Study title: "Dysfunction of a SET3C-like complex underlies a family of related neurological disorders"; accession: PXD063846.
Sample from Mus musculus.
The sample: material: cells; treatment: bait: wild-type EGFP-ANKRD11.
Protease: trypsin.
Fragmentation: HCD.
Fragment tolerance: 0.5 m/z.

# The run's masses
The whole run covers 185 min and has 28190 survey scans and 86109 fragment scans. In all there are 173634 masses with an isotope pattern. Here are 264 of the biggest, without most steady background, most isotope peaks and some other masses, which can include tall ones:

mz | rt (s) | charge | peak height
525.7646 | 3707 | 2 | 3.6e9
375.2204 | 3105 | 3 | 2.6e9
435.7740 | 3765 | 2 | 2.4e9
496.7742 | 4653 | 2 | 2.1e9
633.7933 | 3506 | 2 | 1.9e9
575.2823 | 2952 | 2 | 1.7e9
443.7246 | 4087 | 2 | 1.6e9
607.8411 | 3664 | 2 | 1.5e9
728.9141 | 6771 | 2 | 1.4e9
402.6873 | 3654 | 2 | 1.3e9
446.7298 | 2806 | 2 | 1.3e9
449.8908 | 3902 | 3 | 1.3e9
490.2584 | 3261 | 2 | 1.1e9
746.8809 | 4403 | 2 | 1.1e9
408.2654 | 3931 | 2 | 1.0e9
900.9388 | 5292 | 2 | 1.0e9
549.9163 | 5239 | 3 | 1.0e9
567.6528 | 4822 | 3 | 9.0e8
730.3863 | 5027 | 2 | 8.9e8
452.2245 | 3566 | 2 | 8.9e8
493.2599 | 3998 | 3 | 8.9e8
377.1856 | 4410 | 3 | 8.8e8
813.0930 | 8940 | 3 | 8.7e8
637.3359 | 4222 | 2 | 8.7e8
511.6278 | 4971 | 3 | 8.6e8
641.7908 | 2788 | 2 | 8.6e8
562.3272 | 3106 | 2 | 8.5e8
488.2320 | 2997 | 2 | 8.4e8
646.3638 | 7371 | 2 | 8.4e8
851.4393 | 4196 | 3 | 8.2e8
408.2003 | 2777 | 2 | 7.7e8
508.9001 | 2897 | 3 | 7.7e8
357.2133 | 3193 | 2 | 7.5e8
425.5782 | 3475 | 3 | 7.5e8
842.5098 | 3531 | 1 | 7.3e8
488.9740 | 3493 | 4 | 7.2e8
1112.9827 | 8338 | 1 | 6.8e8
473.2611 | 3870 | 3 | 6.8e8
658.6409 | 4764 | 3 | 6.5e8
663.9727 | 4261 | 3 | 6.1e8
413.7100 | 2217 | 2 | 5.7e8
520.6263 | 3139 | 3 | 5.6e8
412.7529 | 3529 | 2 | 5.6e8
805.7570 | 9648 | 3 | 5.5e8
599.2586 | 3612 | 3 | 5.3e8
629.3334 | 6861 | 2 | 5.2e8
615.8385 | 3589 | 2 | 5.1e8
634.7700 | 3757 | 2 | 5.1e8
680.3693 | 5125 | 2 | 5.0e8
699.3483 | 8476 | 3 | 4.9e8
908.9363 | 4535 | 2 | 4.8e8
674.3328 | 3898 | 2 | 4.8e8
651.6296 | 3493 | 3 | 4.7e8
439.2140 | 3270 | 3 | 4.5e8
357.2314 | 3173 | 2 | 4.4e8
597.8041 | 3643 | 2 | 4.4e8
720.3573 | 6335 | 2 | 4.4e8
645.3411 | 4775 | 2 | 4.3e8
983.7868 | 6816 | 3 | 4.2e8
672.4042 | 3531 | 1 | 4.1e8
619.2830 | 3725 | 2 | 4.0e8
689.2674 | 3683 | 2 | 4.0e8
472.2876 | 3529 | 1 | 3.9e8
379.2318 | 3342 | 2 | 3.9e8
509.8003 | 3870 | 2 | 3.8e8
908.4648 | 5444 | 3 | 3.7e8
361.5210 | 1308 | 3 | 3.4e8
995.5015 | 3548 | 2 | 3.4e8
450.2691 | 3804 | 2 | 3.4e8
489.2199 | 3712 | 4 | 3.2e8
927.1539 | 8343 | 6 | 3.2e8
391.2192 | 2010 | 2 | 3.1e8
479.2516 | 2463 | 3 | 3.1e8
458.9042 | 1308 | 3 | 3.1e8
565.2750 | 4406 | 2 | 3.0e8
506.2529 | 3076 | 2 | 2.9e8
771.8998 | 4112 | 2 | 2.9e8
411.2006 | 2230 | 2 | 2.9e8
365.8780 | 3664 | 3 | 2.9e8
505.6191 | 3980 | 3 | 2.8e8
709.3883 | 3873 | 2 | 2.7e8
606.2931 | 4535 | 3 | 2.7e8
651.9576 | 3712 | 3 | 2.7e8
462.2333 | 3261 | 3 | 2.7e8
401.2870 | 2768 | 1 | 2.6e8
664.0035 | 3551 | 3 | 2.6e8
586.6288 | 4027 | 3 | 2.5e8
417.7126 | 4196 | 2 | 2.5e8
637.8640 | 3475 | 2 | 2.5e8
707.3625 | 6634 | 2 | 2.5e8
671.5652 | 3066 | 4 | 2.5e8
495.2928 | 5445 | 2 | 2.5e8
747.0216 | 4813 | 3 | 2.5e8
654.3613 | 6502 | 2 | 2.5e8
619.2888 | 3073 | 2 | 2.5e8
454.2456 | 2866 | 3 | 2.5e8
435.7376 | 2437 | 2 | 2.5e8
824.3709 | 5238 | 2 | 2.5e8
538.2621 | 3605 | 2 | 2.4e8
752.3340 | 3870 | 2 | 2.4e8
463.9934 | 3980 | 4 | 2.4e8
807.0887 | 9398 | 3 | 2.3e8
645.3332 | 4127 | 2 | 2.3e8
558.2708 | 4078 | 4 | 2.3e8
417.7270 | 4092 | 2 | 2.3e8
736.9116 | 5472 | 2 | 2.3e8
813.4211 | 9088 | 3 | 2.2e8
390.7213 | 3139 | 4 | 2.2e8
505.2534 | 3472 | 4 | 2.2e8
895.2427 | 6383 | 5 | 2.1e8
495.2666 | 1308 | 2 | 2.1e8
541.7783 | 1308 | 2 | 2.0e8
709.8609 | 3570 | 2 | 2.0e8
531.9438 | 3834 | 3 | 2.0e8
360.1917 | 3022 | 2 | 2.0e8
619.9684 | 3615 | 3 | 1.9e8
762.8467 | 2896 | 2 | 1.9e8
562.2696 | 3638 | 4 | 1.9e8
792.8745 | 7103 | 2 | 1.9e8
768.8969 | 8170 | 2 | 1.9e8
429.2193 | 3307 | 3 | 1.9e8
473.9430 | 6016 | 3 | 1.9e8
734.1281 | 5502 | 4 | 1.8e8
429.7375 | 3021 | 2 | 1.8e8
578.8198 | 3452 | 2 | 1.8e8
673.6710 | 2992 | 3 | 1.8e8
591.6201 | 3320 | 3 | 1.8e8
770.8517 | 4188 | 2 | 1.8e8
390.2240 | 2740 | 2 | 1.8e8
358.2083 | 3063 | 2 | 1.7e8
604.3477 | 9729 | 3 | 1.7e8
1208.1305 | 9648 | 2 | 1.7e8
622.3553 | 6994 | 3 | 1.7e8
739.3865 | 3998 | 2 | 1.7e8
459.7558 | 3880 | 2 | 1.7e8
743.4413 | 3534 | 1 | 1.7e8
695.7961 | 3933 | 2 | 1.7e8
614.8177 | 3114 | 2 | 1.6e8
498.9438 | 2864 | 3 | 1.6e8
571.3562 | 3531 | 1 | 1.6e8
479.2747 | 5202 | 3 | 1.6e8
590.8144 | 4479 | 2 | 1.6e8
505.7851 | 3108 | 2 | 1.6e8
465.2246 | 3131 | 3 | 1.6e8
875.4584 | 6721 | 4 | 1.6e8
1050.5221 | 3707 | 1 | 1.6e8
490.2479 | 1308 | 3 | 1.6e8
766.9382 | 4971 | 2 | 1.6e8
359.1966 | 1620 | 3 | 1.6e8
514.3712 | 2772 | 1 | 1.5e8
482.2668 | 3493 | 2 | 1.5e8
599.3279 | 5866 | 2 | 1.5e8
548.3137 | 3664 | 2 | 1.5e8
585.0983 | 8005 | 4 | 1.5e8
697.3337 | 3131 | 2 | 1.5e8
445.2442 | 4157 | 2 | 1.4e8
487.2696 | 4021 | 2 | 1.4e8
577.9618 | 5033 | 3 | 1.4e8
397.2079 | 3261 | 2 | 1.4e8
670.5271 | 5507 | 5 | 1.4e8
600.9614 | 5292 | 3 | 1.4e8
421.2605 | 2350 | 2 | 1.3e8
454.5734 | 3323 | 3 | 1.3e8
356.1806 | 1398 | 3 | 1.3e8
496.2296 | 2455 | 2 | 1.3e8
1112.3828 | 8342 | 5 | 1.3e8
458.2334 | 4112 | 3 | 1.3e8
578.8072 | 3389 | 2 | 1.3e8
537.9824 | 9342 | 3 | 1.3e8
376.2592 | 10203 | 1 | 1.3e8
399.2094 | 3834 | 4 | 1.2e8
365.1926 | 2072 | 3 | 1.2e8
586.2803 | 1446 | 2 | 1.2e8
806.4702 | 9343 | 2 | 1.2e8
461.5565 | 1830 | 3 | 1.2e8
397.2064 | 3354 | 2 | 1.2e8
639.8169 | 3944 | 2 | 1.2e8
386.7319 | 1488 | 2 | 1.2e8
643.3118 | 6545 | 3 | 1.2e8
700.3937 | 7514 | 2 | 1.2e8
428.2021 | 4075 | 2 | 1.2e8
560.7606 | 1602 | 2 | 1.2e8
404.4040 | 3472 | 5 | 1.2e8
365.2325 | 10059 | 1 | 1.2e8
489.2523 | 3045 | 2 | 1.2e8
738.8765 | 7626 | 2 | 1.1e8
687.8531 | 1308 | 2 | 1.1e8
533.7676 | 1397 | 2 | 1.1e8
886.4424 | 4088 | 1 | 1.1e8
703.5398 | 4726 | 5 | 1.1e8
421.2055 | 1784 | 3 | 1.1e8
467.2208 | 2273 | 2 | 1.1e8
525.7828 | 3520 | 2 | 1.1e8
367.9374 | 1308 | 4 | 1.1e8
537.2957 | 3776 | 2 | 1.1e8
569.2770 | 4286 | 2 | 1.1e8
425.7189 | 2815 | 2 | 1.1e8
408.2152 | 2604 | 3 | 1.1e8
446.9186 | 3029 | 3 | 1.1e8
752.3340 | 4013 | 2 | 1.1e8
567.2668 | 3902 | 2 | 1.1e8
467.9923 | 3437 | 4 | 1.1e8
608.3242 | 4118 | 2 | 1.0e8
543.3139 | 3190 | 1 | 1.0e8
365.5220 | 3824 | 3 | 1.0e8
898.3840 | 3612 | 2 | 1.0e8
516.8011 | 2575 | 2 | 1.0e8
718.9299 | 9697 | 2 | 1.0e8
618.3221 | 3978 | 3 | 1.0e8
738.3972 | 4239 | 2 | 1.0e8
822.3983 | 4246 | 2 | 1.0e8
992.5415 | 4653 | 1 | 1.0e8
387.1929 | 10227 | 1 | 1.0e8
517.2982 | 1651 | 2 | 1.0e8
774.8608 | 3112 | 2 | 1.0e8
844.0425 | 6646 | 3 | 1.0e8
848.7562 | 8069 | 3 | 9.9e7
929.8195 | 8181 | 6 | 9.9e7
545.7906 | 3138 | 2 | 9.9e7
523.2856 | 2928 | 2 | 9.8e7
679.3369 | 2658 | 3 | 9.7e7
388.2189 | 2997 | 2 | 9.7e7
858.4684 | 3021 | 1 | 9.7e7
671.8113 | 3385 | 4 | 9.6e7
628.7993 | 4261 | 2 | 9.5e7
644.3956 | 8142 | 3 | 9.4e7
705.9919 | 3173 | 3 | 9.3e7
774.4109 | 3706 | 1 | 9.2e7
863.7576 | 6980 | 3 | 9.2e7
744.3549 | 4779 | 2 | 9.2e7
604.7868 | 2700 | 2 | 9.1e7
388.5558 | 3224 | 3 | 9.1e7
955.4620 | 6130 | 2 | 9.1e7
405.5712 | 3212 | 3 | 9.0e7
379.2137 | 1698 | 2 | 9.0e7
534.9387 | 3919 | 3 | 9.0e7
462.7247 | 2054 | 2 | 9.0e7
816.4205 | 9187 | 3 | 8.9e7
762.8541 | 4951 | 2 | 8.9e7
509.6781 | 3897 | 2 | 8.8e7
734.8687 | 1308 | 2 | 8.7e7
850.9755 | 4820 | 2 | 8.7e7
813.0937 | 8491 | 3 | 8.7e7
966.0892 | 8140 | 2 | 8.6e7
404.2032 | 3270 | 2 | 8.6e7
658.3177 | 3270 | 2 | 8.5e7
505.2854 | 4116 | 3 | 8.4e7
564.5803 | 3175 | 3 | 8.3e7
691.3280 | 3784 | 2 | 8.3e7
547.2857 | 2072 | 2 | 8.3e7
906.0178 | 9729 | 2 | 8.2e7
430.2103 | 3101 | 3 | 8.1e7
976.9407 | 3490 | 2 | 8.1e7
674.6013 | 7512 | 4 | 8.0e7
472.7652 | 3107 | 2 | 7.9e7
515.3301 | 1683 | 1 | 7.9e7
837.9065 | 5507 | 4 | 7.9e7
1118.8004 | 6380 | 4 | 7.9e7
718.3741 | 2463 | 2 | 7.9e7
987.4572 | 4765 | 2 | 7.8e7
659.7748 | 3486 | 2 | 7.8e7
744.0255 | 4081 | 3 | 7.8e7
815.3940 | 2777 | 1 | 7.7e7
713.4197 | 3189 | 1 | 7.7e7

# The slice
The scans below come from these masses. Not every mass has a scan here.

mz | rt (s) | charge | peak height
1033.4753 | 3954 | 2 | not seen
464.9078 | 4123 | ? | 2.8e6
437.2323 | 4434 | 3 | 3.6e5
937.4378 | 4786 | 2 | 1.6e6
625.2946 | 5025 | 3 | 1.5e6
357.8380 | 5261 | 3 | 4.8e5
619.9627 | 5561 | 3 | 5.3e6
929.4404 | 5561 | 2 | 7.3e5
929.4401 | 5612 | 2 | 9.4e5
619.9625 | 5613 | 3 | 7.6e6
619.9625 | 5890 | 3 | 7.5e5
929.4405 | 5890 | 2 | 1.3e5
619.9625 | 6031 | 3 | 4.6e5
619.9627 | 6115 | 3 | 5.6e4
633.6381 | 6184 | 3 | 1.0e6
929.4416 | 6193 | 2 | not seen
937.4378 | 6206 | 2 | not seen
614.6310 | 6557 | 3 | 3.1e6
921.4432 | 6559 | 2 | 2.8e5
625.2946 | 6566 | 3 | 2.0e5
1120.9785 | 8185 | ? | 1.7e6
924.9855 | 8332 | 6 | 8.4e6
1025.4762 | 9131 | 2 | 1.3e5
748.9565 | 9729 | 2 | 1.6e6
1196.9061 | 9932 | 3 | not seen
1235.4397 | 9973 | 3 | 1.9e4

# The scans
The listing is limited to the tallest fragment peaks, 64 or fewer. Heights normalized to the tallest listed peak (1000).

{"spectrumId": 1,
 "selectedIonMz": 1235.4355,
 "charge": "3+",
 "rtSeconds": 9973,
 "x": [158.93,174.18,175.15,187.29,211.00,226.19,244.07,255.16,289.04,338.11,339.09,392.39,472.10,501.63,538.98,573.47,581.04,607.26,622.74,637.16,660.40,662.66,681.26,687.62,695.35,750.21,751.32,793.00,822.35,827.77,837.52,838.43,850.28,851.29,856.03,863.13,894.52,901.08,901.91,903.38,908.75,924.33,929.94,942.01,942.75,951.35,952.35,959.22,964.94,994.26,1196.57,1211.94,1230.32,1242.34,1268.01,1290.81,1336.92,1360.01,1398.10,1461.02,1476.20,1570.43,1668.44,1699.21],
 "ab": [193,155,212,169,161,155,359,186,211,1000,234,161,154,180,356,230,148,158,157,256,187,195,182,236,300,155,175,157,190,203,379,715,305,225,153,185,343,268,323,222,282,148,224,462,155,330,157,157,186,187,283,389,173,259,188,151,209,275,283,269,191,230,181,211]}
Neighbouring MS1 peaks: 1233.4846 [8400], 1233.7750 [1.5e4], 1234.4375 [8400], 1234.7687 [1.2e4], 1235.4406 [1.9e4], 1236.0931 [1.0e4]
Peak assignments: -
Match: unknown

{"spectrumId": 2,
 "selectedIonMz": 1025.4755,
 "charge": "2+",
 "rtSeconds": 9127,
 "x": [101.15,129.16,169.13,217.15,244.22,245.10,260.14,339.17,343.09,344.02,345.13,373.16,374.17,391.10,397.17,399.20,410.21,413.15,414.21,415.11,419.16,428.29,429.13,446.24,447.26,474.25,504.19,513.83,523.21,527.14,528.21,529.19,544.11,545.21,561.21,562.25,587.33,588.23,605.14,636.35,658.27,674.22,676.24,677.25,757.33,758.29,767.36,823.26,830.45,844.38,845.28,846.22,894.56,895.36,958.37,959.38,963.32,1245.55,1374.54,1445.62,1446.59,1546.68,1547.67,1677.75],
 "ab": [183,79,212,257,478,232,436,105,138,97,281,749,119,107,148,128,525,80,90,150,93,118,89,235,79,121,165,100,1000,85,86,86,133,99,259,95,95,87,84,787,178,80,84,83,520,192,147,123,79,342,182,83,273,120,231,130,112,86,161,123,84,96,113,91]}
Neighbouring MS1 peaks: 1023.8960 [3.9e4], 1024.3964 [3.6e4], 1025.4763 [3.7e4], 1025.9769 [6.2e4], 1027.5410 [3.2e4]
Peak assignments:
| m/z | ion |
|---|---|
| 244.22 | y2 +PK |
| 446.24 | y4 +TT |
| 561.21 | y5 +D |
| 757.33 | y7 +PV |
| 844.38 | y8 +S |
| 958.37 | y9 +N |
| 1245.55 | y12 +ESA |
| 1374.54 | y13 +E |
| 1445.62 | y14 +A |
| 1546.68 | y15 +T |
| 1677.75 | y16 +M |
| 245.10 | b2 +LM |
| 373.16 | b3 +Q |
| 504.19 | b4 +M |
| 605.14 | b5 +T |
| 676.24 | b6 +A |
| 129.16 | y1-H2O |
| 428.29 | y4-H2O |
| 544.11 | y5-NH3 |
| 830.45 | y16-H2O²⁺ |
| 587.33 | b5-H2O |
| 658.27 | b6-H2O |
| 217.15 | a2 |
| 345.13 | y3 or a3 |
| 374.17 | b3 isotope |
| 447.26 | y4 isotope |
| 562.25 | y5 isotope |
| 758.29 | y7 isotope |
| 845.28 | y8 isotope |
| 959.38 | y9 isotope |
| 1446.59 | y14 isotope |
| 1547.67 | y15 isotope |
Match: LMQMTAEESANSPVDTTPK
ID confidence: secure, 99%

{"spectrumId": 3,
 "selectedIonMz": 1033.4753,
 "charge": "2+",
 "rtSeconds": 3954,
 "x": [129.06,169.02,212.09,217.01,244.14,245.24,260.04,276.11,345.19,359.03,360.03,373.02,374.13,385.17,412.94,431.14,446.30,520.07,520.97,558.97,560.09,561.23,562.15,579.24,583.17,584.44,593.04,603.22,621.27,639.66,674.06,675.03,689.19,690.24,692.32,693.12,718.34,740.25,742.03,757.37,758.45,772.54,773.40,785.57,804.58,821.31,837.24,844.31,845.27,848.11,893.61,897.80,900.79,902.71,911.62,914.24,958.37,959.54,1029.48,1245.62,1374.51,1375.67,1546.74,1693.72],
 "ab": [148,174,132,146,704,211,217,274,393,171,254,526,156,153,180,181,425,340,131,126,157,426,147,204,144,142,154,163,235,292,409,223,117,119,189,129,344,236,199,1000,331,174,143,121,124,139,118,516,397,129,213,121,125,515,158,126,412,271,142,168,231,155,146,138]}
Relative to scan 2, the neutral mass is about 16.00 Da heavier. The peaks in common include scan 2's y4, y5, y7, y8, y9, y12, y13 and y15. Moved by the same mass: that scan's b4 to 520.07, b5 to 621.27, b6 to 692.32, y16 to 1693.72.
Peak assignments:
| m/z | ion |
|---|---|
| 244.14 | y2 +PK |
| 446.30 | y4 +TT |
| 561.23 | y5 +D |
| 757.37 | y7 +PV |
| 844.31 | y8 +S |
| 958.37 | y9 +N |
| 1029.48 | y10 +A |
| 558.97 | y11²⁺ +S |
| 1245.62 | y12 +E |
| 1374.51 | y13 +E |
| 1546.74 | y15 +TA |
| 1693.72 | y16 +M[+15.9949] |
| 911.62 | y17²⁺ +Q |
| 373.02 | b3 +LMQ |
| 520.07 | b4 +M[+15.9949] |
| 621.27 | b5 +T |
| 692.32 | b6 +A |
| 821.31 | b7 +E |
| 129.06 | y1-H2O |
| 740.25 | y7-NH3 |
| 603.22 | b5-H2O |
| 217.01 | a2 |
| 345.19 | y3 or a3 |
| 374.13 | b3 isotope |
| 520.97 | b4 isotope |
| 562.15 | y5 isotope |
| 758.45 | y7 isotope |
| 959.54 | y9 isotope |
| 1375.67 | y13 isotope |
Match: LMQM[+15.9949]TAEESANSPVDTTPK
ID confidence: secure, 99%

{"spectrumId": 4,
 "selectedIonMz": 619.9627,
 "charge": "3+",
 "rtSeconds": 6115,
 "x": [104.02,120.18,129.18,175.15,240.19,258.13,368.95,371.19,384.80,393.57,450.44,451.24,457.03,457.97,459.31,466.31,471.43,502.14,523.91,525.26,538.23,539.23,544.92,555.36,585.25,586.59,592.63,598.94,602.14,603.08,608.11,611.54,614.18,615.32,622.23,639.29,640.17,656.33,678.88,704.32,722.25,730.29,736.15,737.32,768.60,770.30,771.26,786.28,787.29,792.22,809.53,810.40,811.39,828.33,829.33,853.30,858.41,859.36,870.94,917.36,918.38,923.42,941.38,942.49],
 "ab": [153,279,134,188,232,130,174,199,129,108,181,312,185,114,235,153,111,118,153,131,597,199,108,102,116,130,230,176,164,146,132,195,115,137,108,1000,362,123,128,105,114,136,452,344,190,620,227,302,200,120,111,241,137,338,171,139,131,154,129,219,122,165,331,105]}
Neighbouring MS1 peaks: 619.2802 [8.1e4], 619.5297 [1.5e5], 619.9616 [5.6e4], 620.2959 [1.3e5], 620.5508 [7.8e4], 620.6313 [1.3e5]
Peak assignments:
| m/z | ion |
|---|---|
| 175.15 | y1 +R |
| 451.24 | y3 +FE |
| 538.23 | y4 +S |
| 639.29 | y5 +T |
| 770.30 | y6 +M |
| 917.36 | y7 +M[+15.9949] |
| 459.31 | y7²⁺ |
| 258.13 | b2 +EK |
| 371.19 | b3 +L |
| 656.33 | b6 +LGD |
| 828.33 | b8 +GD |
| 941.38 | b9 +L |
| 471.43 | b9²⁺ |
| 544.92 | b10²⁺ +M[+15.9949] |
| 704.32 | b13²⁺ +MTS |
| 622.23 | y5-NH3 |
| 466.31 | b4-H2O |
| 810.40 | b8-H2O |
| 923.42 | b9-H2O |
| 614.18 | parent-H2O³⁺ |
| 104.02 | imm(M) |
| 120.18 | imm(F) |
| 539.23 | y4 isotope |
| 640.17 | y5 isotope |
| 771.26 | y6 isotope |
| 811.39 | b8-H2O isotope |
| 829.33 | b8 isotope |
| 918.38 | y7 isotope |
| 942.49 | b9 isotope |
Match: EKLLGDGDLM[+15.9949]MTSFER
ID confidence: uncertain, 55%
Alternative assignments: EKLLGDGDLMM[+15.9949]TSFER (uncertain, 45%)
Localization is not certain.

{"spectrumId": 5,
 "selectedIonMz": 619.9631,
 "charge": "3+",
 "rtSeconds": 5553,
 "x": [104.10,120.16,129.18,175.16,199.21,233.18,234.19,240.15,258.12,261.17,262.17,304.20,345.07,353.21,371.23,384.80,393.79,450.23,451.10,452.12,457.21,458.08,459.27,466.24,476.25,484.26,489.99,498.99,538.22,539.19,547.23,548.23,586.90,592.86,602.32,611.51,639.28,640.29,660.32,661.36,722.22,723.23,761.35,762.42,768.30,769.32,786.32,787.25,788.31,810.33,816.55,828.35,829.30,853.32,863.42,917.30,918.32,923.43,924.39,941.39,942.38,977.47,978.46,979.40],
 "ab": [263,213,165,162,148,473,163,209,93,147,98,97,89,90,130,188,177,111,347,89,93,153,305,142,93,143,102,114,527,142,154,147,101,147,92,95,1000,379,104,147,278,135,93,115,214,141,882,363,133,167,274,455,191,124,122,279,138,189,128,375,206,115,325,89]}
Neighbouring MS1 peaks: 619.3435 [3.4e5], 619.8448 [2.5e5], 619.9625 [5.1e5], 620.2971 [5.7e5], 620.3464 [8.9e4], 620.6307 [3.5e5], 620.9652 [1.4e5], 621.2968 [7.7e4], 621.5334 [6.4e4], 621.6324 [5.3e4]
Peak assignments:
| m/z | ion |
|---|---|
| 175.16 | y1 +R |
| 304.20 | y2 +E |
| 451.10 | y3 +F |
| 538.22 | y4 +S |
| 639.28 | y5 +T |
| 786.32 | y6 +M[+15.9949] |
| 393.79 | y6²⁺ |
| 917.30 | y7 +M |
| 459.27 | y7²⁺ |
| 258.12 | b2 +EK |
| 371.23 | b3 +L |
| 484.26 | b4 +L |
| 828.35 | b8 |
| 941.39 | b9 +L |
| 768.30 | y6-H2O |
| 353.21 | b3-H2O |
| 466.24 | b4-H2O |
| 810.33 | b8-H2O |
| 923.43 | b9-H2O |
| 104.10 | imm(M) |
| 120.16 | imm(F) |
| 452.12 | y3 isotope |
| 539.19 | y4 isotope |
| 640.29 | y5 isotope |
| 787.25 | y6 isotope |
| 829.30 | b8 isotope |
| 918.32 | y7 isotope |
| 924.39 | b9-H2O isotope |
| 942.38 | b9 isotope |
Match: EKLLGDGDLMM[+15.9949]TSFER
ID confidence: secure, 99%

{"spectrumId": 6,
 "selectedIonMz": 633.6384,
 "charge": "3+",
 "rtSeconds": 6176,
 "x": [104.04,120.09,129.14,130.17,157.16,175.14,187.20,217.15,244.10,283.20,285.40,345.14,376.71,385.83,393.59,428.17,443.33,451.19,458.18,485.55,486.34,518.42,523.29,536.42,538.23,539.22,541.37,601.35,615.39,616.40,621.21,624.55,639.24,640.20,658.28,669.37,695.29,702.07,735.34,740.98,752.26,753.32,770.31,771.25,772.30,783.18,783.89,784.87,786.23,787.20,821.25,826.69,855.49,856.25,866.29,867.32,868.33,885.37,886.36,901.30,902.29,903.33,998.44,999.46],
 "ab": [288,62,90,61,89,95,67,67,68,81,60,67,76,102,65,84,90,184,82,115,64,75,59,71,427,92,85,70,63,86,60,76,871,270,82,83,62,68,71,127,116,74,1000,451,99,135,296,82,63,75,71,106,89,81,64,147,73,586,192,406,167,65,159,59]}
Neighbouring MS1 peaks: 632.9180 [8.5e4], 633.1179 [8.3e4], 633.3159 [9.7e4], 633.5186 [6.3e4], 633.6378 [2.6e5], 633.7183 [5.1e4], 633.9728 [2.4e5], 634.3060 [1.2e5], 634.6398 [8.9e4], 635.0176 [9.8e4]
Against scan 5, the neutral mass is about 41.03 Da heavier. Recurring here: scan 5's y1, y3, y4 and y5.
Peak assignments:
| m/z | ion |
|---|---|
| 175.14 | y1 +R |
| 451.19 | y3 +FE |
| 538.23 | y4 +S |
| 639.24 | y5 +T |
| 901.30 | y7 +MM |
| 428.17 | b3 +EK[+57.0215]L |
| 541.37 | b4 +L |
| 443.33 | b8²⁺ |
| 998.44 | b9 +L |
| 157.16 | y1-H2O |
| 621.21 | y5-H2O |
| 783.89 | y14-H2O²⁺ |
| 523.29 | b4-H2O |
| 695.29 | b6-H2O |
| 867.32 | b8-H2O |
| 385.83 | b7²⁺ or y6²⁺ |
| 752.26 | y6-H2O or b7-H2O |
| 770.31 | y6 or b7 |
| 885.37 | b8 or y15²⁺ |
| 104.04 | imm(M) |
| 120.09 | imm(F) |
| 539.22 | y4 isotope |
| 640.20 | y5 isotope |
| 902.29 | y7 isotope |
| 999.46 | b9 isotope |
Match: EK[+57.0215]LLGDGDLMMTSFER
ID confidence: uncertain, 55%
Alternative assignments: E[+57.0215]KLLGDGDLMMTSFER (outside chance, 10%); [+57.0215]-EKLLGDGDLMMTSFER (outside chance, 5%)
Localization is not certain.

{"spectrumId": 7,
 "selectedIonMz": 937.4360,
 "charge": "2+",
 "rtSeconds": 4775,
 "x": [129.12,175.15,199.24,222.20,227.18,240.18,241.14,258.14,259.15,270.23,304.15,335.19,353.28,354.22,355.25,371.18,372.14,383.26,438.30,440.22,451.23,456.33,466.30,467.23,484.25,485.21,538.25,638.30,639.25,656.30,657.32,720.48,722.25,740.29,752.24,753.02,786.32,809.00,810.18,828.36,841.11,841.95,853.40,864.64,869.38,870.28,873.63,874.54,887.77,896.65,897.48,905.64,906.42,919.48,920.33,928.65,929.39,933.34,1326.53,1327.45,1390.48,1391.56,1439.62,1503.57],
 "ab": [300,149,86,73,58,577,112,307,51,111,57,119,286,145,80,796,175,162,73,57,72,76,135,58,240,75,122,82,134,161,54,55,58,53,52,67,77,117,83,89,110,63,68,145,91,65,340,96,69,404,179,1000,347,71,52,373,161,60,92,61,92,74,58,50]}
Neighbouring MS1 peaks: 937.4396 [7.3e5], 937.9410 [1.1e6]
Compared with scan 5, the neutral mass is about 15.99 Da heavier. The peaks in common include scan 5's b3, b4, b8, y1, y2, y3, y4 and y6. Shifted by that mass: scan 5's y7 to 933.34.
Peak assignments:
| m/z | ion |
|---|---|
| 175.15 | y1 +R |
| 304.15 | y2 +E |
| 451.23 | y3 +F |
| 538.25 | y4 +S |
| 786.32 | y6 +M[+15.9949]T |
| 933.34 | y7 +M[+15.9949] |
| 1390.48 | y12 |
| 1503.57 | y13 +L |
| 752.24 | y13²⁺ |
| 809.00 | y14²⁺ +L |
| 258.14 | b2 +EK |
| 371.18 | b3 +L |
| 484.25 | b4 +L |
| 656.30 | b6 +GD |
| 828.36 | b8 +GD |
| 240.18 | b2-H2O |
| 353.28 | b3-H2O |
| 466.30 | b4-H2O |
| 638.30 | b6-H2O |
| 456.33 | a4 |
| 639.25 | y5 or b6-NH3 |
| 928.65 | parent-H2O²⁺ |
| 929.39 | parent-NH3²⁺ |
| 372.14 | b3 isotope |
| 485.21 | b4 isotope |
| 657.32 | b6 isotope |
| 1391.56 | y12 isotope |
Match: EKLLGDGDLM[+15.9949]M[+15.9949]TSFER
ID confidence: secure, 99%

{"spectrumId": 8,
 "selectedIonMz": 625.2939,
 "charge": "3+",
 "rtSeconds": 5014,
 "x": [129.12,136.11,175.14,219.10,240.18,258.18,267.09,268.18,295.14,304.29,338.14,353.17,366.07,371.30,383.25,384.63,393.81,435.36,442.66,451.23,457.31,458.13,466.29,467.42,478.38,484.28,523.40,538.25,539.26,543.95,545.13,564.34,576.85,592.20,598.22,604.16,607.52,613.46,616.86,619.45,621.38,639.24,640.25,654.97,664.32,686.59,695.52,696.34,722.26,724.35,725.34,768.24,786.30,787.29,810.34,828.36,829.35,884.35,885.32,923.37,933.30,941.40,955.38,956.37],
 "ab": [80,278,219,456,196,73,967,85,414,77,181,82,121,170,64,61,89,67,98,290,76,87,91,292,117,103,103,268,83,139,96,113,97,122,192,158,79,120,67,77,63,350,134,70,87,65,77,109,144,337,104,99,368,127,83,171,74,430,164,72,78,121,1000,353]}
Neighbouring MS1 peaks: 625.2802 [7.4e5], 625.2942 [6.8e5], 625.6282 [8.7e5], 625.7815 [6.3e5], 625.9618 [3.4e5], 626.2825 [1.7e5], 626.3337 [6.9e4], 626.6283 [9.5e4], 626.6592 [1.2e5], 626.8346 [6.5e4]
The same neutral mass as scan 7, at another charge, but 4 min later. Recurring here: that scan's b4, b8, y1, y2, y3, y4, y6 and y7.
Peak assignments:
| m/z | ion |
|---|---|
| 175.14 | y1 +R |
| 304.29 | y2 +E |
| 451.23 | y3 +F |
| 538.25 | y4 +S |
| 639.24 | y5 +T |
| 786.30 | y6 +M[+15.9949] |
| 393.81 | y6²⁺ |
| 933.30 | y7 +M[+15.9949] |
| 258.18 | b2 +EK |
| 371.30 | b3 +L |
| 484.28 | b4 +L |
| 828.36 | b8 |
| 941.40 | b9 +L |
| 621.38 | y5-H2O |
| 240.18 | b2-H2O |
| 353.17 | b3-H2O |
| 466.29 | b4-H2O |
| 810.34 | b8-H2O |
| 923.37 | b9-H2O |
| 619.45 | parent-H2O³⁺ |
| 539.26 | y4 isotope |
| 640.25 | y5 isotope |
| 787.29 | y6 isotope |
| 829.35 | b8 isotope |
Match: EKLLGDGDLM[+15.9949]M[+15.9949]TSFER
ID confidence: secure, 99%

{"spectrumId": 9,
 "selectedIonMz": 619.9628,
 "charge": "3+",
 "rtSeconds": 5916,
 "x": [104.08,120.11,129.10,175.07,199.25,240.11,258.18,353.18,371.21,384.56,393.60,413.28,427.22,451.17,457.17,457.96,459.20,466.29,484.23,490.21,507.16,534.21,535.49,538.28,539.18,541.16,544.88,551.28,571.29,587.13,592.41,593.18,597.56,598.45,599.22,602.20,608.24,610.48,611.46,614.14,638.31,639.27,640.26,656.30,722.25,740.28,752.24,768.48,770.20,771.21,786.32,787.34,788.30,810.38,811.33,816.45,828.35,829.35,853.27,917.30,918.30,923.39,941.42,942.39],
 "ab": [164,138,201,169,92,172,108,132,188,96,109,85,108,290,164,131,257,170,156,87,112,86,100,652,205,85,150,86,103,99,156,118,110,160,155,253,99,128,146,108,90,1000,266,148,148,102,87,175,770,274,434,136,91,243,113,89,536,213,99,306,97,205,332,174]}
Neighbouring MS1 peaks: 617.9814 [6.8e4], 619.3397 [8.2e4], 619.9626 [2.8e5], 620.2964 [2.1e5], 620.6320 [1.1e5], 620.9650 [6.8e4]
The same precursor as scan 5, but 6 min later. Shared peaks include that scan's b9, y1, y3, y4, y5, y6, y6²⁺ and y7.
Peak assignments:
| m/z | ion |
|---|---|
| 175.07 | y1 +R |
| 451.17 | y3 +FE |
| 538.28 | y4 +S |
| 639.27 | y5 +T |
| 786.32 | y6 +M[+15.9949] |
| 393.60 | y6²⁺ |
| 917.30 | y7 +M |
| 258.18 | b2 +EK |
| 371.21 | b3 +L |
| 484.23 | b4 +L |
| 656.30 | b6 +GD |
| 828.35 | b8 +GD |
| 941.42 | b9 +L |
| 610.48 | b11²⁺ +MM[+15.9949] |
| 240.11 | b2-H2O |
| 353.18 | b3-H2O |
| 466.29 | b4-H2O |
| 638.31 | b6-H2O |
| 810.38 | b8-H2O |
| 923.39 | b9-H2O |
| 614.14 | parent-H2O³⁺ |
| 104.08 | imm(M) |
| 120.11 | imm(F) |
| 539.18 | y4 isotope |
| 640.26 | y5 isotope |
| 787.34 | y6 isotope |
| 811.33 | b8-H2O isotope |
| 829.35 | b8 isotope |
| 918.30 | y7 isotope |
| 942.39 | b9 isotope |
Match: EKLLGDGDLMM[+15.9949]TSFER
ID confidence: uncertain, 60%
Alternative assignments: EKLLGDGDLM[+15.9949]MTSFER (outside chance, 35%)
Localization is not certain.

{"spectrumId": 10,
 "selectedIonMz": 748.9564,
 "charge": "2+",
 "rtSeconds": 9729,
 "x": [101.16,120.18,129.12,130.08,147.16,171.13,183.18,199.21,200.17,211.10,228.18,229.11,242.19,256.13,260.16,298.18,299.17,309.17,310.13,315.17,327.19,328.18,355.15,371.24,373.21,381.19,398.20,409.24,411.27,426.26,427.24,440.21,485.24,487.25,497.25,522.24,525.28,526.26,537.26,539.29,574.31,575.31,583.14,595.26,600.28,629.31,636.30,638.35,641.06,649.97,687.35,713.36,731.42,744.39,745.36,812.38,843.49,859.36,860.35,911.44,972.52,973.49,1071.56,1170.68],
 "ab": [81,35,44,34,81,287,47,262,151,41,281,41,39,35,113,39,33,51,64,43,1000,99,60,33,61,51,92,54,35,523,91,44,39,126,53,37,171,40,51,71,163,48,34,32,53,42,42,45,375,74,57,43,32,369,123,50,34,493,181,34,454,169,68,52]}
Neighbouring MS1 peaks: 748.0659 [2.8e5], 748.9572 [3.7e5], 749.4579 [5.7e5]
Peak assignments:
| m/z | ion |
|---|---|
| 147.16 | y1 +K |
| 260.16 | y2 +L |
| 373.21 | y3 +I |
| 487.25 | y4 +N |
| 574.31 | y5 +S |
| 687.35 | y6 +L |
| 744.39 | y7 +G |
| 859.36 | y8 +D |
| 972.52 | y9 +L |
| 1071.56 | y10 +V |
| 1170.68 | y11 +V |
| 649.97 | y12²⁺ +Q |
| 199.21 | b2 +VV |
| 327.19 | b3 +Q |
| 426.26 | b4 +V |
| 525.28 | b5 +V |
| 638.35 | b6 +L |
| 129.12 | y1-H2O |
| 242.19 | y2-H2O |
| 355.15 | y3-H2O |
| 641.06 | y12-H2O²⁺ |
| 309.17 | b3-H2O |
| 310.13 | b3-NH3 |
| 409.24 | b4-NH3 |
| 171.13 | a2 |
| 398.20 | a4 |
| 497.25 | a5 |
| 427.24 | b4 isotope |
| 526.26 | b5 isotope |
| 575.31 | y5 isotope |
| 745.36 | y7 isotope |
| 860.35 | y8 isotope |
| 973.49 | y9 isotope |
Match: VVQVVLDGLSNILK
ID confidence: secure, 99%

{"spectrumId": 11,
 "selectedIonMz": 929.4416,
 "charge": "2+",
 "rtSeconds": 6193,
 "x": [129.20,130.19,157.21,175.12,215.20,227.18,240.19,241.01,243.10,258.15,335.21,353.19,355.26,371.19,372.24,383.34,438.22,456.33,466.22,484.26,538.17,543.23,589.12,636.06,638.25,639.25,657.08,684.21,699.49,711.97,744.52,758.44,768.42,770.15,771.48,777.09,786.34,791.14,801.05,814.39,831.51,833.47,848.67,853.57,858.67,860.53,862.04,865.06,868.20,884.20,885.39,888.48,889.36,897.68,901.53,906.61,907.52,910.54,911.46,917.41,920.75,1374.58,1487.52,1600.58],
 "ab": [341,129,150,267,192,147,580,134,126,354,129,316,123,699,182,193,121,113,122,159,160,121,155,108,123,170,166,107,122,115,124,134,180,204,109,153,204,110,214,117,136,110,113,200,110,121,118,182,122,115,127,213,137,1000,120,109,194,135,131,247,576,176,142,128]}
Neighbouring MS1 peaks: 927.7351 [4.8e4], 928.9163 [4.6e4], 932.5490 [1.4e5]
Same neutral mass as scan 5, at another charge, but 11 min later. Recurring here: scan 5's b2, b3, b4, y1, y4, y6 and y7.
Peak assignments:
| m/z | ion |
|---|---|
| 175.12 | y1 +R |
| 538.17 | y4 +SFE |
| 786.34 | y6 +M[+15.9949]T |
| 917.41 | y7 +M |
| 1374.58 | y12 |
| 1487.52 | y13 +L |
| 744.52 | y13²⁺ |
| 1600.58 | y14 +L |
| 801.05 | y14²⁺ |
| 865.06 | y15²⁺ +K |
| 258.15 | b2 +EK |
| 371.19 | b3 +L |
| 484.26 | b4 +L |
| 768.42 | y6-H2O |
| 240.19 | b2-H2O |
| 353.19 | b3-H2O |
| 466.22 | b4-H2O |
| 638.25 | b6-H2O |
| 456.33 | a4 |
| 639.25 | y5 or b6-NH3 |
| 920.75 | parent-H2O²⁺ |
| 372.24 | b3 isotope |
Match: EKLLGDGDLMM[+15.9949]TSFER
ID confidence: favoured, 65%
Alternative assignments: EKLLGDGDLM[+15.9949]MTSFER (outside chance, 30%)
Localization is not certain.

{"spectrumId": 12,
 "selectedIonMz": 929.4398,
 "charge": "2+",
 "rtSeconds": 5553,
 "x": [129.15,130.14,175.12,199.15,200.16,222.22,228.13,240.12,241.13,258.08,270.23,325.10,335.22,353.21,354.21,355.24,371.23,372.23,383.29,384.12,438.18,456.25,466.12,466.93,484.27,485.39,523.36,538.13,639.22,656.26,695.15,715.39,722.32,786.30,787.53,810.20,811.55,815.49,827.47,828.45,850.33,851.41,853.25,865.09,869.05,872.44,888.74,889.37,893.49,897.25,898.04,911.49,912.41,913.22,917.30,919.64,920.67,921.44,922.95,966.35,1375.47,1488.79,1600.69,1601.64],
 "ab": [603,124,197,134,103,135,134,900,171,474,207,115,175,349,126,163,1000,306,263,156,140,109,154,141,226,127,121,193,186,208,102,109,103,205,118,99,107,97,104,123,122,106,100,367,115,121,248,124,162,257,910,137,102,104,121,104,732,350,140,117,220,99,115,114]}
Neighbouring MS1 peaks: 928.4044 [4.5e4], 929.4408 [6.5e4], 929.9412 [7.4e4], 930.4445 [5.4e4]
The same neutral mass as scan 5, in a different charge state and at about the same time. The peaks in common include scan 5's b3, b4, b8, y1, y4, y5, y6 and y7.
Peak assignments:
| m/z | ion |
|---|---|
| 175.12 | y1 +R |
| 538.13 | y4 +SFE |
| 639.22 | y5 +T |
| 786.30 | y6 +M[+15.9949] |
| 917.30 | y7 +M |
| 1600.69 | y14 |
| 865.09 | y15²⁺ +K |
| 258.08 | b2 +EK |
| 371.23 | b3 +L |
| 484.27 | b4 +L |
| 656.26 | b6 +GD |
| 828.45 | b8 +GD |
| 240.12 | b2-H2O |
| 353.21 | b3-H2O |
| 523.36 | b5-H2O |
| 456.25 | a4 |
| 920.67 | parent-H2O²⁺ |
| 372.23 | b3 isotope |
| 1601.64 | y14 isotope |
Match: EKLLGDGDLMM[+15.9949]TSFER
ID confidence: probable, 85%
Alternative assignments: EKLLGDGDLM[+15.9949]MTSFER (outside chance, 15%)
Localization is not certain.

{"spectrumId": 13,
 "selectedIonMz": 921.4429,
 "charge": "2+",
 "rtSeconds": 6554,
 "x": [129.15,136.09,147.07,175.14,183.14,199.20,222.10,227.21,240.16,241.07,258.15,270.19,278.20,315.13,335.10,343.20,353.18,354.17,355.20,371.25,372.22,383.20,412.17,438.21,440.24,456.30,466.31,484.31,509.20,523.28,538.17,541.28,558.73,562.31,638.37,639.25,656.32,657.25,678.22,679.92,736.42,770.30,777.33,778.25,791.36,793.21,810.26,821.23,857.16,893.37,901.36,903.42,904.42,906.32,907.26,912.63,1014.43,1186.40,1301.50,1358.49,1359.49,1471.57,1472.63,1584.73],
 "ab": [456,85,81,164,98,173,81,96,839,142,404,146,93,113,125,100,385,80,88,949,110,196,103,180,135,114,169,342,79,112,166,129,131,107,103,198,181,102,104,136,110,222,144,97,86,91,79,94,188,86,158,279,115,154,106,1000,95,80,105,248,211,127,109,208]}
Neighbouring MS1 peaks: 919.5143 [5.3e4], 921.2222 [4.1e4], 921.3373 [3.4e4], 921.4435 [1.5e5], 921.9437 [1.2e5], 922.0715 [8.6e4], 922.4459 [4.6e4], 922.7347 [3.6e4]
Compared with scan 12, the neutral mass is about 15.99 Da lighter. Recurring here: that scan's b2, b3, b4, b6, y1, y4 and y5. Moved by the same mass, divided by the ion's charge: that scan's y6 to 770.30, y7 to 901.36, y14 to 1584.73, y15²⁺ to 857.16.
Peak assignments:
| m/z | ion |
|---|---|
| 175.14 | y1 +R |
| 538.17 | y4 +SFE |
| 639.25 | y5 +T |
| 770.30 | y6 +M |
| 901.36 | y7 +M |
| 1014.43 | y8 +L |
| 1186.40 | y10 +GD |
| 1301.50 | y11 +D |
| 1358.49 | y12 +G |
| 679.92 | y12²⁺ |
| 1471.57 | y13 +L |
| 736.42 | y13²⁺ |
| 1584.73 | y14 +L |
| 857.16 | y15²⁺ +K |
| 258.15 | b2 +EK |
| 371.25 | b3 +L |
| 484.31 | b4 +L |
| 541.28 | b5 +G |
| 656.32 | b6 +D |
| 240.16 | b2-H2O |
| 353.18 | b3-H2O |
| 466.31 | b4-H2O |
| 523.28 | b5-H2O |
| 638.37 | b6-H2O |
| 810.26 | b8-H2O |
| 343.20 | a3 |
| 456.30 | a4 |
| 912.63 | parent-H2O²⁺ |
| 372.22 | b3 isotope |
| 657.25 | b6 isotope |
| 1359.49 | y12 isotope |
| 1472.63 | y13 isotope |
Match: EKLLGDGDLMMTSFER
ID confidence: secure, 99%

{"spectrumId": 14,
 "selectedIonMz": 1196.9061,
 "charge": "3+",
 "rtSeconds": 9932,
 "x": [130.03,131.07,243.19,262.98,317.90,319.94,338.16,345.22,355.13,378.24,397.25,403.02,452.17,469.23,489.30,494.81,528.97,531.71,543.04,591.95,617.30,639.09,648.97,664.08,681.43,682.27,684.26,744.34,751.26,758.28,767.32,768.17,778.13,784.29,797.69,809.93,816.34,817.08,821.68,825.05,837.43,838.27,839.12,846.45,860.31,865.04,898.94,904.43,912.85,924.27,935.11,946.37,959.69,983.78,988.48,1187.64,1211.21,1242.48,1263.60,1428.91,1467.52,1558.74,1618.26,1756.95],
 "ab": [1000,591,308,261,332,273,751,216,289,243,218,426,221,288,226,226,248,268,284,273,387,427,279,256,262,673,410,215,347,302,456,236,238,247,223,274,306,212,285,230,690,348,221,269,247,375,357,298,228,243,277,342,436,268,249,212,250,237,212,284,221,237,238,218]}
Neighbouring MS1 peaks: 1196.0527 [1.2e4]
Peak assignments: -
Match: no peptide assigned

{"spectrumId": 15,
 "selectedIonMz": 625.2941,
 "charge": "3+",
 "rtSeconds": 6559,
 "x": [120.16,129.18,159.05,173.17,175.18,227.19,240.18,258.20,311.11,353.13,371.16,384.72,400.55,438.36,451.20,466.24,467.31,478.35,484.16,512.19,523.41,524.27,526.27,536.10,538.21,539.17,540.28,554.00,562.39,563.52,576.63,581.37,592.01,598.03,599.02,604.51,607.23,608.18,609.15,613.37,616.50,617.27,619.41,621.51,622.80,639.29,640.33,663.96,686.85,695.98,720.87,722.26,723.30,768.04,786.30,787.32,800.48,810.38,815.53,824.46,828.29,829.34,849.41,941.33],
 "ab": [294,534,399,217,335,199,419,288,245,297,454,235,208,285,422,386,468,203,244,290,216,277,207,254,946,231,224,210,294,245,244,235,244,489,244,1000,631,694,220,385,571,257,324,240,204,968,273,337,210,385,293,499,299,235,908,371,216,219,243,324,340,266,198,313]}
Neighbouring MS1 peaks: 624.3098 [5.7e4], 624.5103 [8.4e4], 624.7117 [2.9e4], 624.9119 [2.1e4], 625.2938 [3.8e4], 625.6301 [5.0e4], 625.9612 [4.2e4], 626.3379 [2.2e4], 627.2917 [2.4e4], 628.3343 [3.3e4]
Same precursor as scan 8, but 26 min later. Shared peaks include that scan's b3, b4, b8, y1, y3, y4, y5 and y6.
Peak assignments:
| m/z | ion |
|---|---|
| 175.18 | y1 +R |
| 451.20 | y3 +FE |
| 538.21 | y4 +S |
| 639.29 | y5 +T |
| 786.30 | y6 +M[+15.9949] |
| 581.37 | y9²⁺ +DLM[+15.9949] |
| 695.98 | y12²⁺ +GDG |
| 258.20 | b2 +EK |
| 371.16 | b3 +L |
| 484.16 | b4 +L |
| 828.29 | b8 |
| 686.85 | y12-H2O²⁺ |
| 353.13 | b3-H2O |
| 466.24 | b4-H2O |
| 810.38 | b8-H2O |
| 467.31 | y7²⁺ or b4-NH3 |
| 619.41 | parent-H2O³⁺ |
| 120.16 | imm(F) |
| 539.17 | y4 isotope |
| 640.33 | y5 isotope |
| 787.32 | y6 isotope |
Match: EKLLGDGDLM[+15.9949]M[+15.9949]TSFER
ID confidence: secure, 99%

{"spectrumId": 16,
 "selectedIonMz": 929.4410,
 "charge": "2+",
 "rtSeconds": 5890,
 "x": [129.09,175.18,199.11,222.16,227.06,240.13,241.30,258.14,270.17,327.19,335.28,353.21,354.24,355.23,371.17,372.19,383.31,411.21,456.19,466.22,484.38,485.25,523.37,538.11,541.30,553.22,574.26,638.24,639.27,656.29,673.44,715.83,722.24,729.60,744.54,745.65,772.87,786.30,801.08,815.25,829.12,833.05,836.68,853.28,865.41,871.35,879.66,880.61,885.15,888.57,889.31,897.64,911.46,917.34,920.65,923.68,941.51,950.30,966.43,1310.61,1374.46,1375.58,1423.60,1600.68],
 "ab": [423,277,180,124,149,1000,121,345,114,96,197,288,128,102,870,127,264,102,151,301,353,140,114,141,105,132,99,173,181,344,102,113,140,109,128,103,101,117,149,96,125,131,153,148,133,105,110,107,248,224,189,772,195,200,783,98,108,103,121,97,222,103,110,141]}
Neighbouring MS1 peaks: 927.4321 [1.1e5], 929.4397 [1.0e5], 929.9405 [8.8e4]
The same neutral mass as scan 5, in a different charge state, but 6 min later. Recurring here: scan 5's b2, b3, b4, b9, y1, y4, y6 and y7.
Peak assignments:
| m/z | ion |
|---|---|
| 175.18 | y1 +R |
| 538.11 | y4 +SFE |
| 786.30 | y6 +M[+15.9949]T |
| 917.34 | y7 +M |
| 1374.46 | y12 |
| 744.54 | y13²⁺ +L |
| 1600.68 | y14 +L |
| 801.08 | y14²⁺ |
| 258.14 | b2 +EK |
| 371.17 | b3 +L |
| 484.38 | b4 +L |
| 541.30 | b5 +G |
| 656.29 | b6 +D |
| 941.51 | b9 +GDL |
| 240.13 | b2-H2O |
| 353.21 | b3-H2O |
| 466.22 | b4-H2O |
| 523.37 | b5-H2O |
| 638.24 | b6-H2O |
| 456.19 | a4 |
| 639.27 | y5 or b6-NH3 |
| 920.65 | parent-H2O²⁺ |
| 372.19 | b3 isotope |
| 485.25 | b4 isotope |
| 1375.58 | y12 isotope |
Match: EKLLGDGDLMM[+15.9949]TSFER
ID confidence: probable, 85%
Alternative assignments: EKLLGDGDLM[+15.9949]MTSFER (outside chance, 10%)
Localization is not certain.

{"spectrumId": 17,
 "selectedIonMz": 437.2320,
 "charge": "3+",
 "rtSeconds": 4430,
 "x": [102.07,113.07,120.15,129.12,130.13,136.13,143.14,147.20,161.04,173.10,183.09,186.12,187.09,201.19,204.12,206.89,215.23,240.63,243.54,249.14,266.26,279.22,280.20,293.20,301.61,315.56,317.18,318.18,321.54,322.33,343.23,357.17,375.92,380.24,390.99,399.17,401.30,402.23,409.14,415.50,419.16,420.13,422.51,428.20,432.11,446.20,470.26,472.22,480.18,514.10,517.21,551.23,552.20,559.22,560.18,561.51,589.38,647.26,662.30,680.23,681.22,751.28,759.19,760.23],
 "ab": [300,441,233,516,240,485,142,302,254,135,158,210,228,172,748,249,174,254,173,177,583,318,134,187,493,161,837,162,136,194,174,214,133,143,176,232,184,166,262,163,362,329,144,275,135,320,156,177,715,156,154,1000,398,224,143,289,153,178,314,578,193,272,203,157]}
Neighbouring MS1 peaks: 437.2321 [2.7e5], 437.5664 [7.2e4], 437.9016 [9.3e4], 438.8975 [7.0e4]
Peak assignments:
| m/z | ion |
|---|---|
| 147.20 | y1 +K |
| 380.24 | y6²⁺ |
| 480.18 | b4 |
| 240.63 | b4²⁺ |
| 551.23 | b5 +A |
| 680.23 | b6 +E |
| 129.12 | y1-H2O |
| 187.09 | b2-H2O or y3²⁺ |
| 120.15 | imm(F) |
| 552.20 | b5 isotope |
| 681.22 | b6 isotope |
Match: GM[+15.9949]KFAEEQLLK
ID confidence: probable, 85%

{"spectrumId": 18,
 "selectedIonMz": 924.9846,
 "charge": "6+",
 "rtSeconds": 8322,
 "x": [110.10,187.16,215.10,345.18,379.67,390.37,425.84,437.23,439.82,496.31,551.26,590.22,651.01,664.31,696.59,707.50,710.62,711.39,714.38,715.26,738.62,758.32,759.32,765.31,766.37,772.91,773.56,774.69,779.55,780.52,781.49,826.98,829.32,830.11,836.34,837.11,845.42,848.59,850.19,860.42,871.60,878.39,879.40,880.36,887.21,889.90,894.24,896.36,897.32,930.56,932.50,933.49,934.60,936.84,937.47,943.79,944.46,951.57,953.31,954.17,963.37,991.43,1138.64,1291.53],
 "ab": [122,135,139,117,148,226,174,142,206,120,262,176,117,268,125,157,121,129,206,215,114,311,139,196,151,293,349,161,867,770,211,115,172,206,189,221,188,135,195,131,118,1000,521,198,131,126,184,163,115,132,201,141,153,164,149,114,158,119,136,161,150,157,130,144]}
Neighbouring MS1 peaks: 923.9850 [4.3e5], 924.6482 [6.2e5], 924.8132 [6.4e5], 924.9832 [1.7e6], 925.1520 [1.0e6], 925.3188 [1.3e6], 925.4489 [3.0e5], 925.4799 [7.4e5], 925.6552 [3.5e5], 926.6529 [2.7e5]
Peak assignments: -
Match: unidentified

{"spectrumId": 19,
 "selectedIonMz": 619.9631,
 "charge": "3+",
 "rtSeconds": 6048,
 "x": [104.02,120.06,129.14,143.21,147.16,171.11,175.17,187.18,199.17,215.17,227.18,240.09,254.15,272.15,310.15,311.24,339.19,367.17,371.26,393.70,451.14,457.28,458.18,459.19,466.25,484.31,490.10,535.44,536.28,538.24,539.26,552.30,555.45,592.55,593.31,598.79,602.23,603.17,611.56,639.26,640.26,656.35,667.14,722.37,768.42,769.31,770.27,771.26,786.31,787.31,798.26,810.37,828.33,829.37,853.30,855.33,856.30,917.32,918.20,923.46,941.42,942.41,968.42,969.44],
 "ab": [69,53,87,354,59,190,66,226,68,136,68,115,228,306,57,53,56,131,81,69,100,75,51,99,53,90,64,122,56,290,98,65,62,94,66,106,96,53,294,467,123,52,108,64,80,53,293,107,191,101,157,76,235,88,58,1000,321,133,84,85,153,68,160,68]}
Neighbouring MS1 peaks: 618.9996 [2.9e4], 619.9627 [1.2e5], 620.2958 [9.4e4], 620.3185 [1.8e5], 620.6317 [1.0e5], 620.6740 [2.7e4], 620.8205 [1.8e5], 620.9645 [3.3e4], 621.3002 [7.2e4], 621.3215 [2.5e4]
Same precursor as scan 5, but 8 min later. Shared peaks include that scan's y1, y3, y4, y5, y6, y6²⁺, y7 and y7²⁺.
Peak assignments:
| m/z | ion |
|---|---|
| 175.17 | y1 +R |
| 451.14 | y3 +FE |
| 538.24 | y4 +S |
| 639.26 | y5 +T |
| 786.31 | y6 +M[+15.9949] |
| 393.70 | y6²⁺ |
| 917.32 | y7 +M |
| 459.19 | y7²⁺ |
| 371.26 | b3 +EKL |
| 484.31 | b4 +L |
| 656.35 | b6 +GD |
| 828.33 | b8 +GD |
| 941.42 | b9 +L |
| 240.09 | b2-H2O |
| 466.25 | b4-H2O |
| 810.37 | b8-H2O |
| 923.46 | b9-H2O |
| 104.02 | imm(M) |
| 120.06 | imm(F) |
| 539.26 | y4 isotope |
| 640.26 | y5 isotope |
| 787.31 | y6 isotope |
| 829.37 | b8 isotope |
| 918.20 | y7 isotope |
| 942.41 | b9 isotope |
Match: EKLLGDGDLMM[+15.9949]TSFER
ID confidence: secure, 98%

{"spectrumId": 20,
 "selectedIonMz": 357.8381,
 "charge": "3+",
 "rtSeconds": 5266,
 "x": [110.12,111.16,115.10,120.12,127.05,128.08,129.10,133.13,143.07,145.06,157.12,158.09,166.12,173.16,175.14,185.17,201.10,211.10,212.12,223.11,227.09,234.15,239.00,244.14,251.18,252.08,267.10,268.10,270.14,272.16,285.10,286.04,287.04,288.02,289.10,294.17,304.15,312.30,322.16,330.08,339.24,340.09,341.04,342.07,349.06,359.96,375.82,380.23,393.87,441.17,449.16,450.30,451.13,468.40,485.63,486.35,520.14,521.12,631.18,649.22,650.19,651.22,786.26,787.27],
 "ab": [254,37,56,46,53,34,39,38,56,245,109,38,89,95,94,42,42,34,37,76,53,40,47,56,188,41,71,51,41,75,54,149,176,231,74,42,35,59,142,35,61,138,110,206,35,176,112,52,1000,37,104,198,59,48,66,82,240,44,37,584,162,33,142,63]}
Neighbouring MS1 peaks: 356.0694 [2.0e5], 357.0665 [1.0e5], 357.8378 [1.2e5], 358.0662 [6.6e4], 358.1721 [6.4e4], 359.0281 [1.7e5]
Peak assignments:
| m/z | ion |
|---|---|
| 175.14 | y1 +R |
| 449.16 | y3 +C[+57.0215]N |
| 520.14 | y4 +A |
| 649.22 | y5 +E |
| 786.26 | y6 +H |
| 393.87 | y6²⁺ |
| 450.30 | y7²⁺ +L |
| 173.16 | b2 +TA |
| 286.04 | b3 +L |
| 212.12 | b4²⁺ +H |
| 312.30 | b6²⁺ +EA |
| 157.12 | y1-H2O |
| 145.06 | a2 or y2²⁺ |
| 110.12 | imm(H) |
| 521.12 | y4 isotope |
| 650.19 | y5 isotope |
| 787.27 | y6 isotope |
Match: TALHEAC[+57.0215]NR
ID confidence: secure, 99%

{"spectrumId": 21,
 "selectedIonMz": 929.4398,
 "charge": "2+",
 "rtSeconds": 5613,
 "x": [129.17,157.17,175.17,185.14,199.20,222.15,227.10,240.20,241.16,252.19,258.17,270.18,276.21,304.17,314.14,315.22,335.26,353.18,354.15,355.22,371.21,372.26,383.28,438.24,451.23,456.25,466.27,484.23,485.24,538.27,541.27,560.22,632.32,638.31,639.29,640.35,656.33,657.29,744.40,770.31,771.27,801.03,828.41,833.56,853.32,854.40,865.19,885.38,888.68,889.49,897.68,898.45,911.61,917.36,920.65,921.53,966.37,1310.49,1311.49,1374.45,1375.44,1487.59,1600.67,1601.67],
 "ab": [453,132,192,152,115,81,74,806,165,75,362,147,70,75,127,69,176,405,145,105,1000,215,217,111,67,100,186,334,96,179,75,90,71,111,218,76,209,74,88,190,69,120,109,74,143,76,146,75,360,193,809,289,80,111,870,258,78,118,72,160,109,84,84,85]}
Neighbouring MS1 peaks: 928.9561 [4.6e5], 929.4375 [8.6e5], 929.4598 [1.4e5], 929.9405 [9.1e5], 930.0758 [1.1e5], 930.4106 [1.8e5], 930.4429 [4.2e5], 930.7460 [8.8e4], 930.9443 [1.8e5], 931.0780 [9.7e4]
Same precursor as scan 12. A modification may sit on another residue here, which would move the fragments between the two sites. Shared peaks include scan 12's b4, b6, b8, y1, y4, y7, y14 and y15²⁺.
Peak assignments:
| m/z | ion |
|---|---|
| 175.17 | y1 +R |
| 304.17 | y2 +E |
| 451.23 | y3 +F |
| 538.27 | y4 +S |
| 770.31 | y6 +MT |
| 917.36 | y7 +M[+15.9949] |
| 1374.45 | y12 |
| 1487.59 | y13 +L |
| 744.40 | y13²⁺ |
| 1600.67 | y14 +L |
| 801.03 | y14²⁺ |
| 865.19 | y15²⁺ +K |
| 258.17 | b2 +EK |
| 371.21 | b3 +L |
| 484.23 | b4 +L |
| 541.27 | b5 +G |
| 656.33 | b6 +D |
| 828.41 | b8 +GD |
| 157.17 | y1-H2O |
| 240.20 | b2-H2O |
| 353.18 | b3-H2O |
| 466.27 | b4-H2O |
| 638.31 | b6-H2O |
| 456.25 | a4 |
| 639.29 | y5 or b6-NH3 |
| 920.65 | parent-H2O²⁺ |
| 372.26 | b3 isotope |
| 485.24 | b4 isotope |
| 657.29 | b6 isotope |
| 771.27 | y6 isotope |
| 1375.44 | y12 isotope |
| 1601.67 | y14 isotope |
Match: EKLLGDGDLM[+15.9949]MTSFER
ID confidence: probable, 95%
Alternative assignments: EKLLGDGDLMM[+15.9949]TSFER (outside chance, 5%)
Localization is not certain.

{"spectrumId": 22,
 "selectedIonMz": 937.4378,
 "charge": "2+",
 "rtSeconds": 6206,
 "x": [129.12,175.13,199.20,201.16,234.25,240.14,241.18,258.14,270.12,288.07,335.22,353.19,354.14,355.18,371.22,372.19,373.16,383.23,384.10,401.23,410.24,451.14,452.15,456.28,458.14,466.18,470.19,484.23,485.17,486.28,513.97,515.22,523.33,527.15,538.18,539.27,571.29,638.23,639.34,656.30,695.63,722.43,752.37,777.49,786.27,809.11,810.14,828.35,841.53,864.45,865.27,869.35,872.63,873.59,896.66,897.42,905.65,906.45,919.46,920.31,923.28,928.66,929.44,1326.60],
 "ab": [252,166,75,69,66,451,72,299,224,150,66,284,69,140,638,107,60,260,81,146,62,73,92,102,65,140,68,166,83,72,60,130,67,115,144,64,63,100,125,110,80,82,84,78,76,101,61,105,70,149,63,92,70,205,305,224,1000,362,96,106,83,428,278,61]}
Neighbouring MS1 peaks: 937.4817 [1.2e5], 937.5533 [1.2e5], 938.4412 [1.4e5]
The same neutral mass as scan 15, in a different charge state, but 6 min earlier. Shared peaks include that scan's b2, b3, b4, b8, y1, y3, y4 and y6.
Peak assignments:
| m/z | ion |
|---|---|
| 175.13 | y1 +R |
| 451.14 | y3 +FE |
| 538.18 | y4 +S |
| 786.27 | y6 +M[+15.9949]T |
| 752.37 | y13²⁺ |
| 809.11 | y14²⁺ +L |
| 258.14 | b2 +EK |
| 371.22 | b3 +L |
| 484.23 | b4 +L |
| 656.30 | b6 +GD |
| 828.35 | b8 +GD |
| 240.14 | b2-H2O |
| 353.19 | b3-H2O |
| 466.18 | b4-H2O |
| 523.33 | b5-H2O |
| 638.23 | b6-H2O |
| 456.28 | a4 |
| 639.34 | y5 or b6-NH3 |
| 928.66 | parent-H2O²⁺ |
| 372.19 | b3 isotope |
| 539.27 | y4 isotope |
Match: EKLLGDGDLM[+15.9949]M[+15.9949]TSFER
ID confidence: secure, 99%

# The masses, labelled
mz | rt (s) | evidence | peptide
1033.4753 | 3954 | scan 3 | LMQM[+15.9949]TAEESANSPVDTTPK
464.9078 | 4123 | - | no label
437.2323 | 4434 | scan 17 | GM[+15.9949]KFAEEQLLK
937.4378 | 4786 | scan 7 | EKLLGDGDLM[+15.9949]M[+15.9949]TSFER
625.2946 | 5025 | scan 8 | EKLLGDGDLM[+15.9949]M[+15.9949]TSFER
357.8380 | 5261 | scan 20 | TALHEAC[+57.0215]NR
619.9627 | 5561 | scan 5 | EKLLGDGDLMM[+15.9949]TSFER
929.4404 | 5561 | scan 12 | EKLLGDGDLMM[+15.9949]TSFER (site uncertain)
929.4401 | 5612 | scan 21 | EKLLGDGDLM[+15.9949]MTSFER (site uncertain)
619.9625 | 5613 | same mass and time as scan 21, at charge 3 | EKLLGDGDLM[+15.9949]MTSFER (site uncertain)
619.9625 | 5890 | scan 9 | EKLLGDGDLMM[+15.9949]TSFER (site uncertain)
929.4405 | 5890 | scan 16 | EKLLGDGDLMM[+15.9949]TSFER (site uncertain)
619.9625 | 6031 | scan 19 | EKLLGDGDLMM[+15.9949]TSFER
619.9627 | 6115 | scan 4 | EKLLGDGDLM[+15.9949]MTSFER (site uncertain)
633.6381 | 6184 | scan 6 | EK[+57.0215]LLGDGDLMMTSFER (uncertain)
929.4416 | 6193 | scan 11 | EKLLGDGDLMM[+15.9949]TSFER (site uncertain)
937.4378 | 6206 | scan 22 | EKLLGDGDLM[+15.9949]M[+15.9949]TSFER
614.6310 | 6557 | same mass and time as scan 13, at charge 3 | EKLLGDGDLMMTSFER
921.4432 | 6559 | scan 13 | EKLLGDGDLMMTSFER
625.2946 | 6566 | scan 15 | EKLLGDGDLM[+15.9949]M[+15.9949]TSFER
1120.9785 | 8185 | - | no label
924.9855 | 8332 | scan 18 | no label
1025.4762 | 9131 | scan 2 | LMQMTAEESANSPVDTTPK
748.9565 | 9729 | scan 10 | VVQVVLDGLSNILK
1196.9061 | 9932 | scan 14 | no label
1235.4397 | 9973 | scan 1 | no label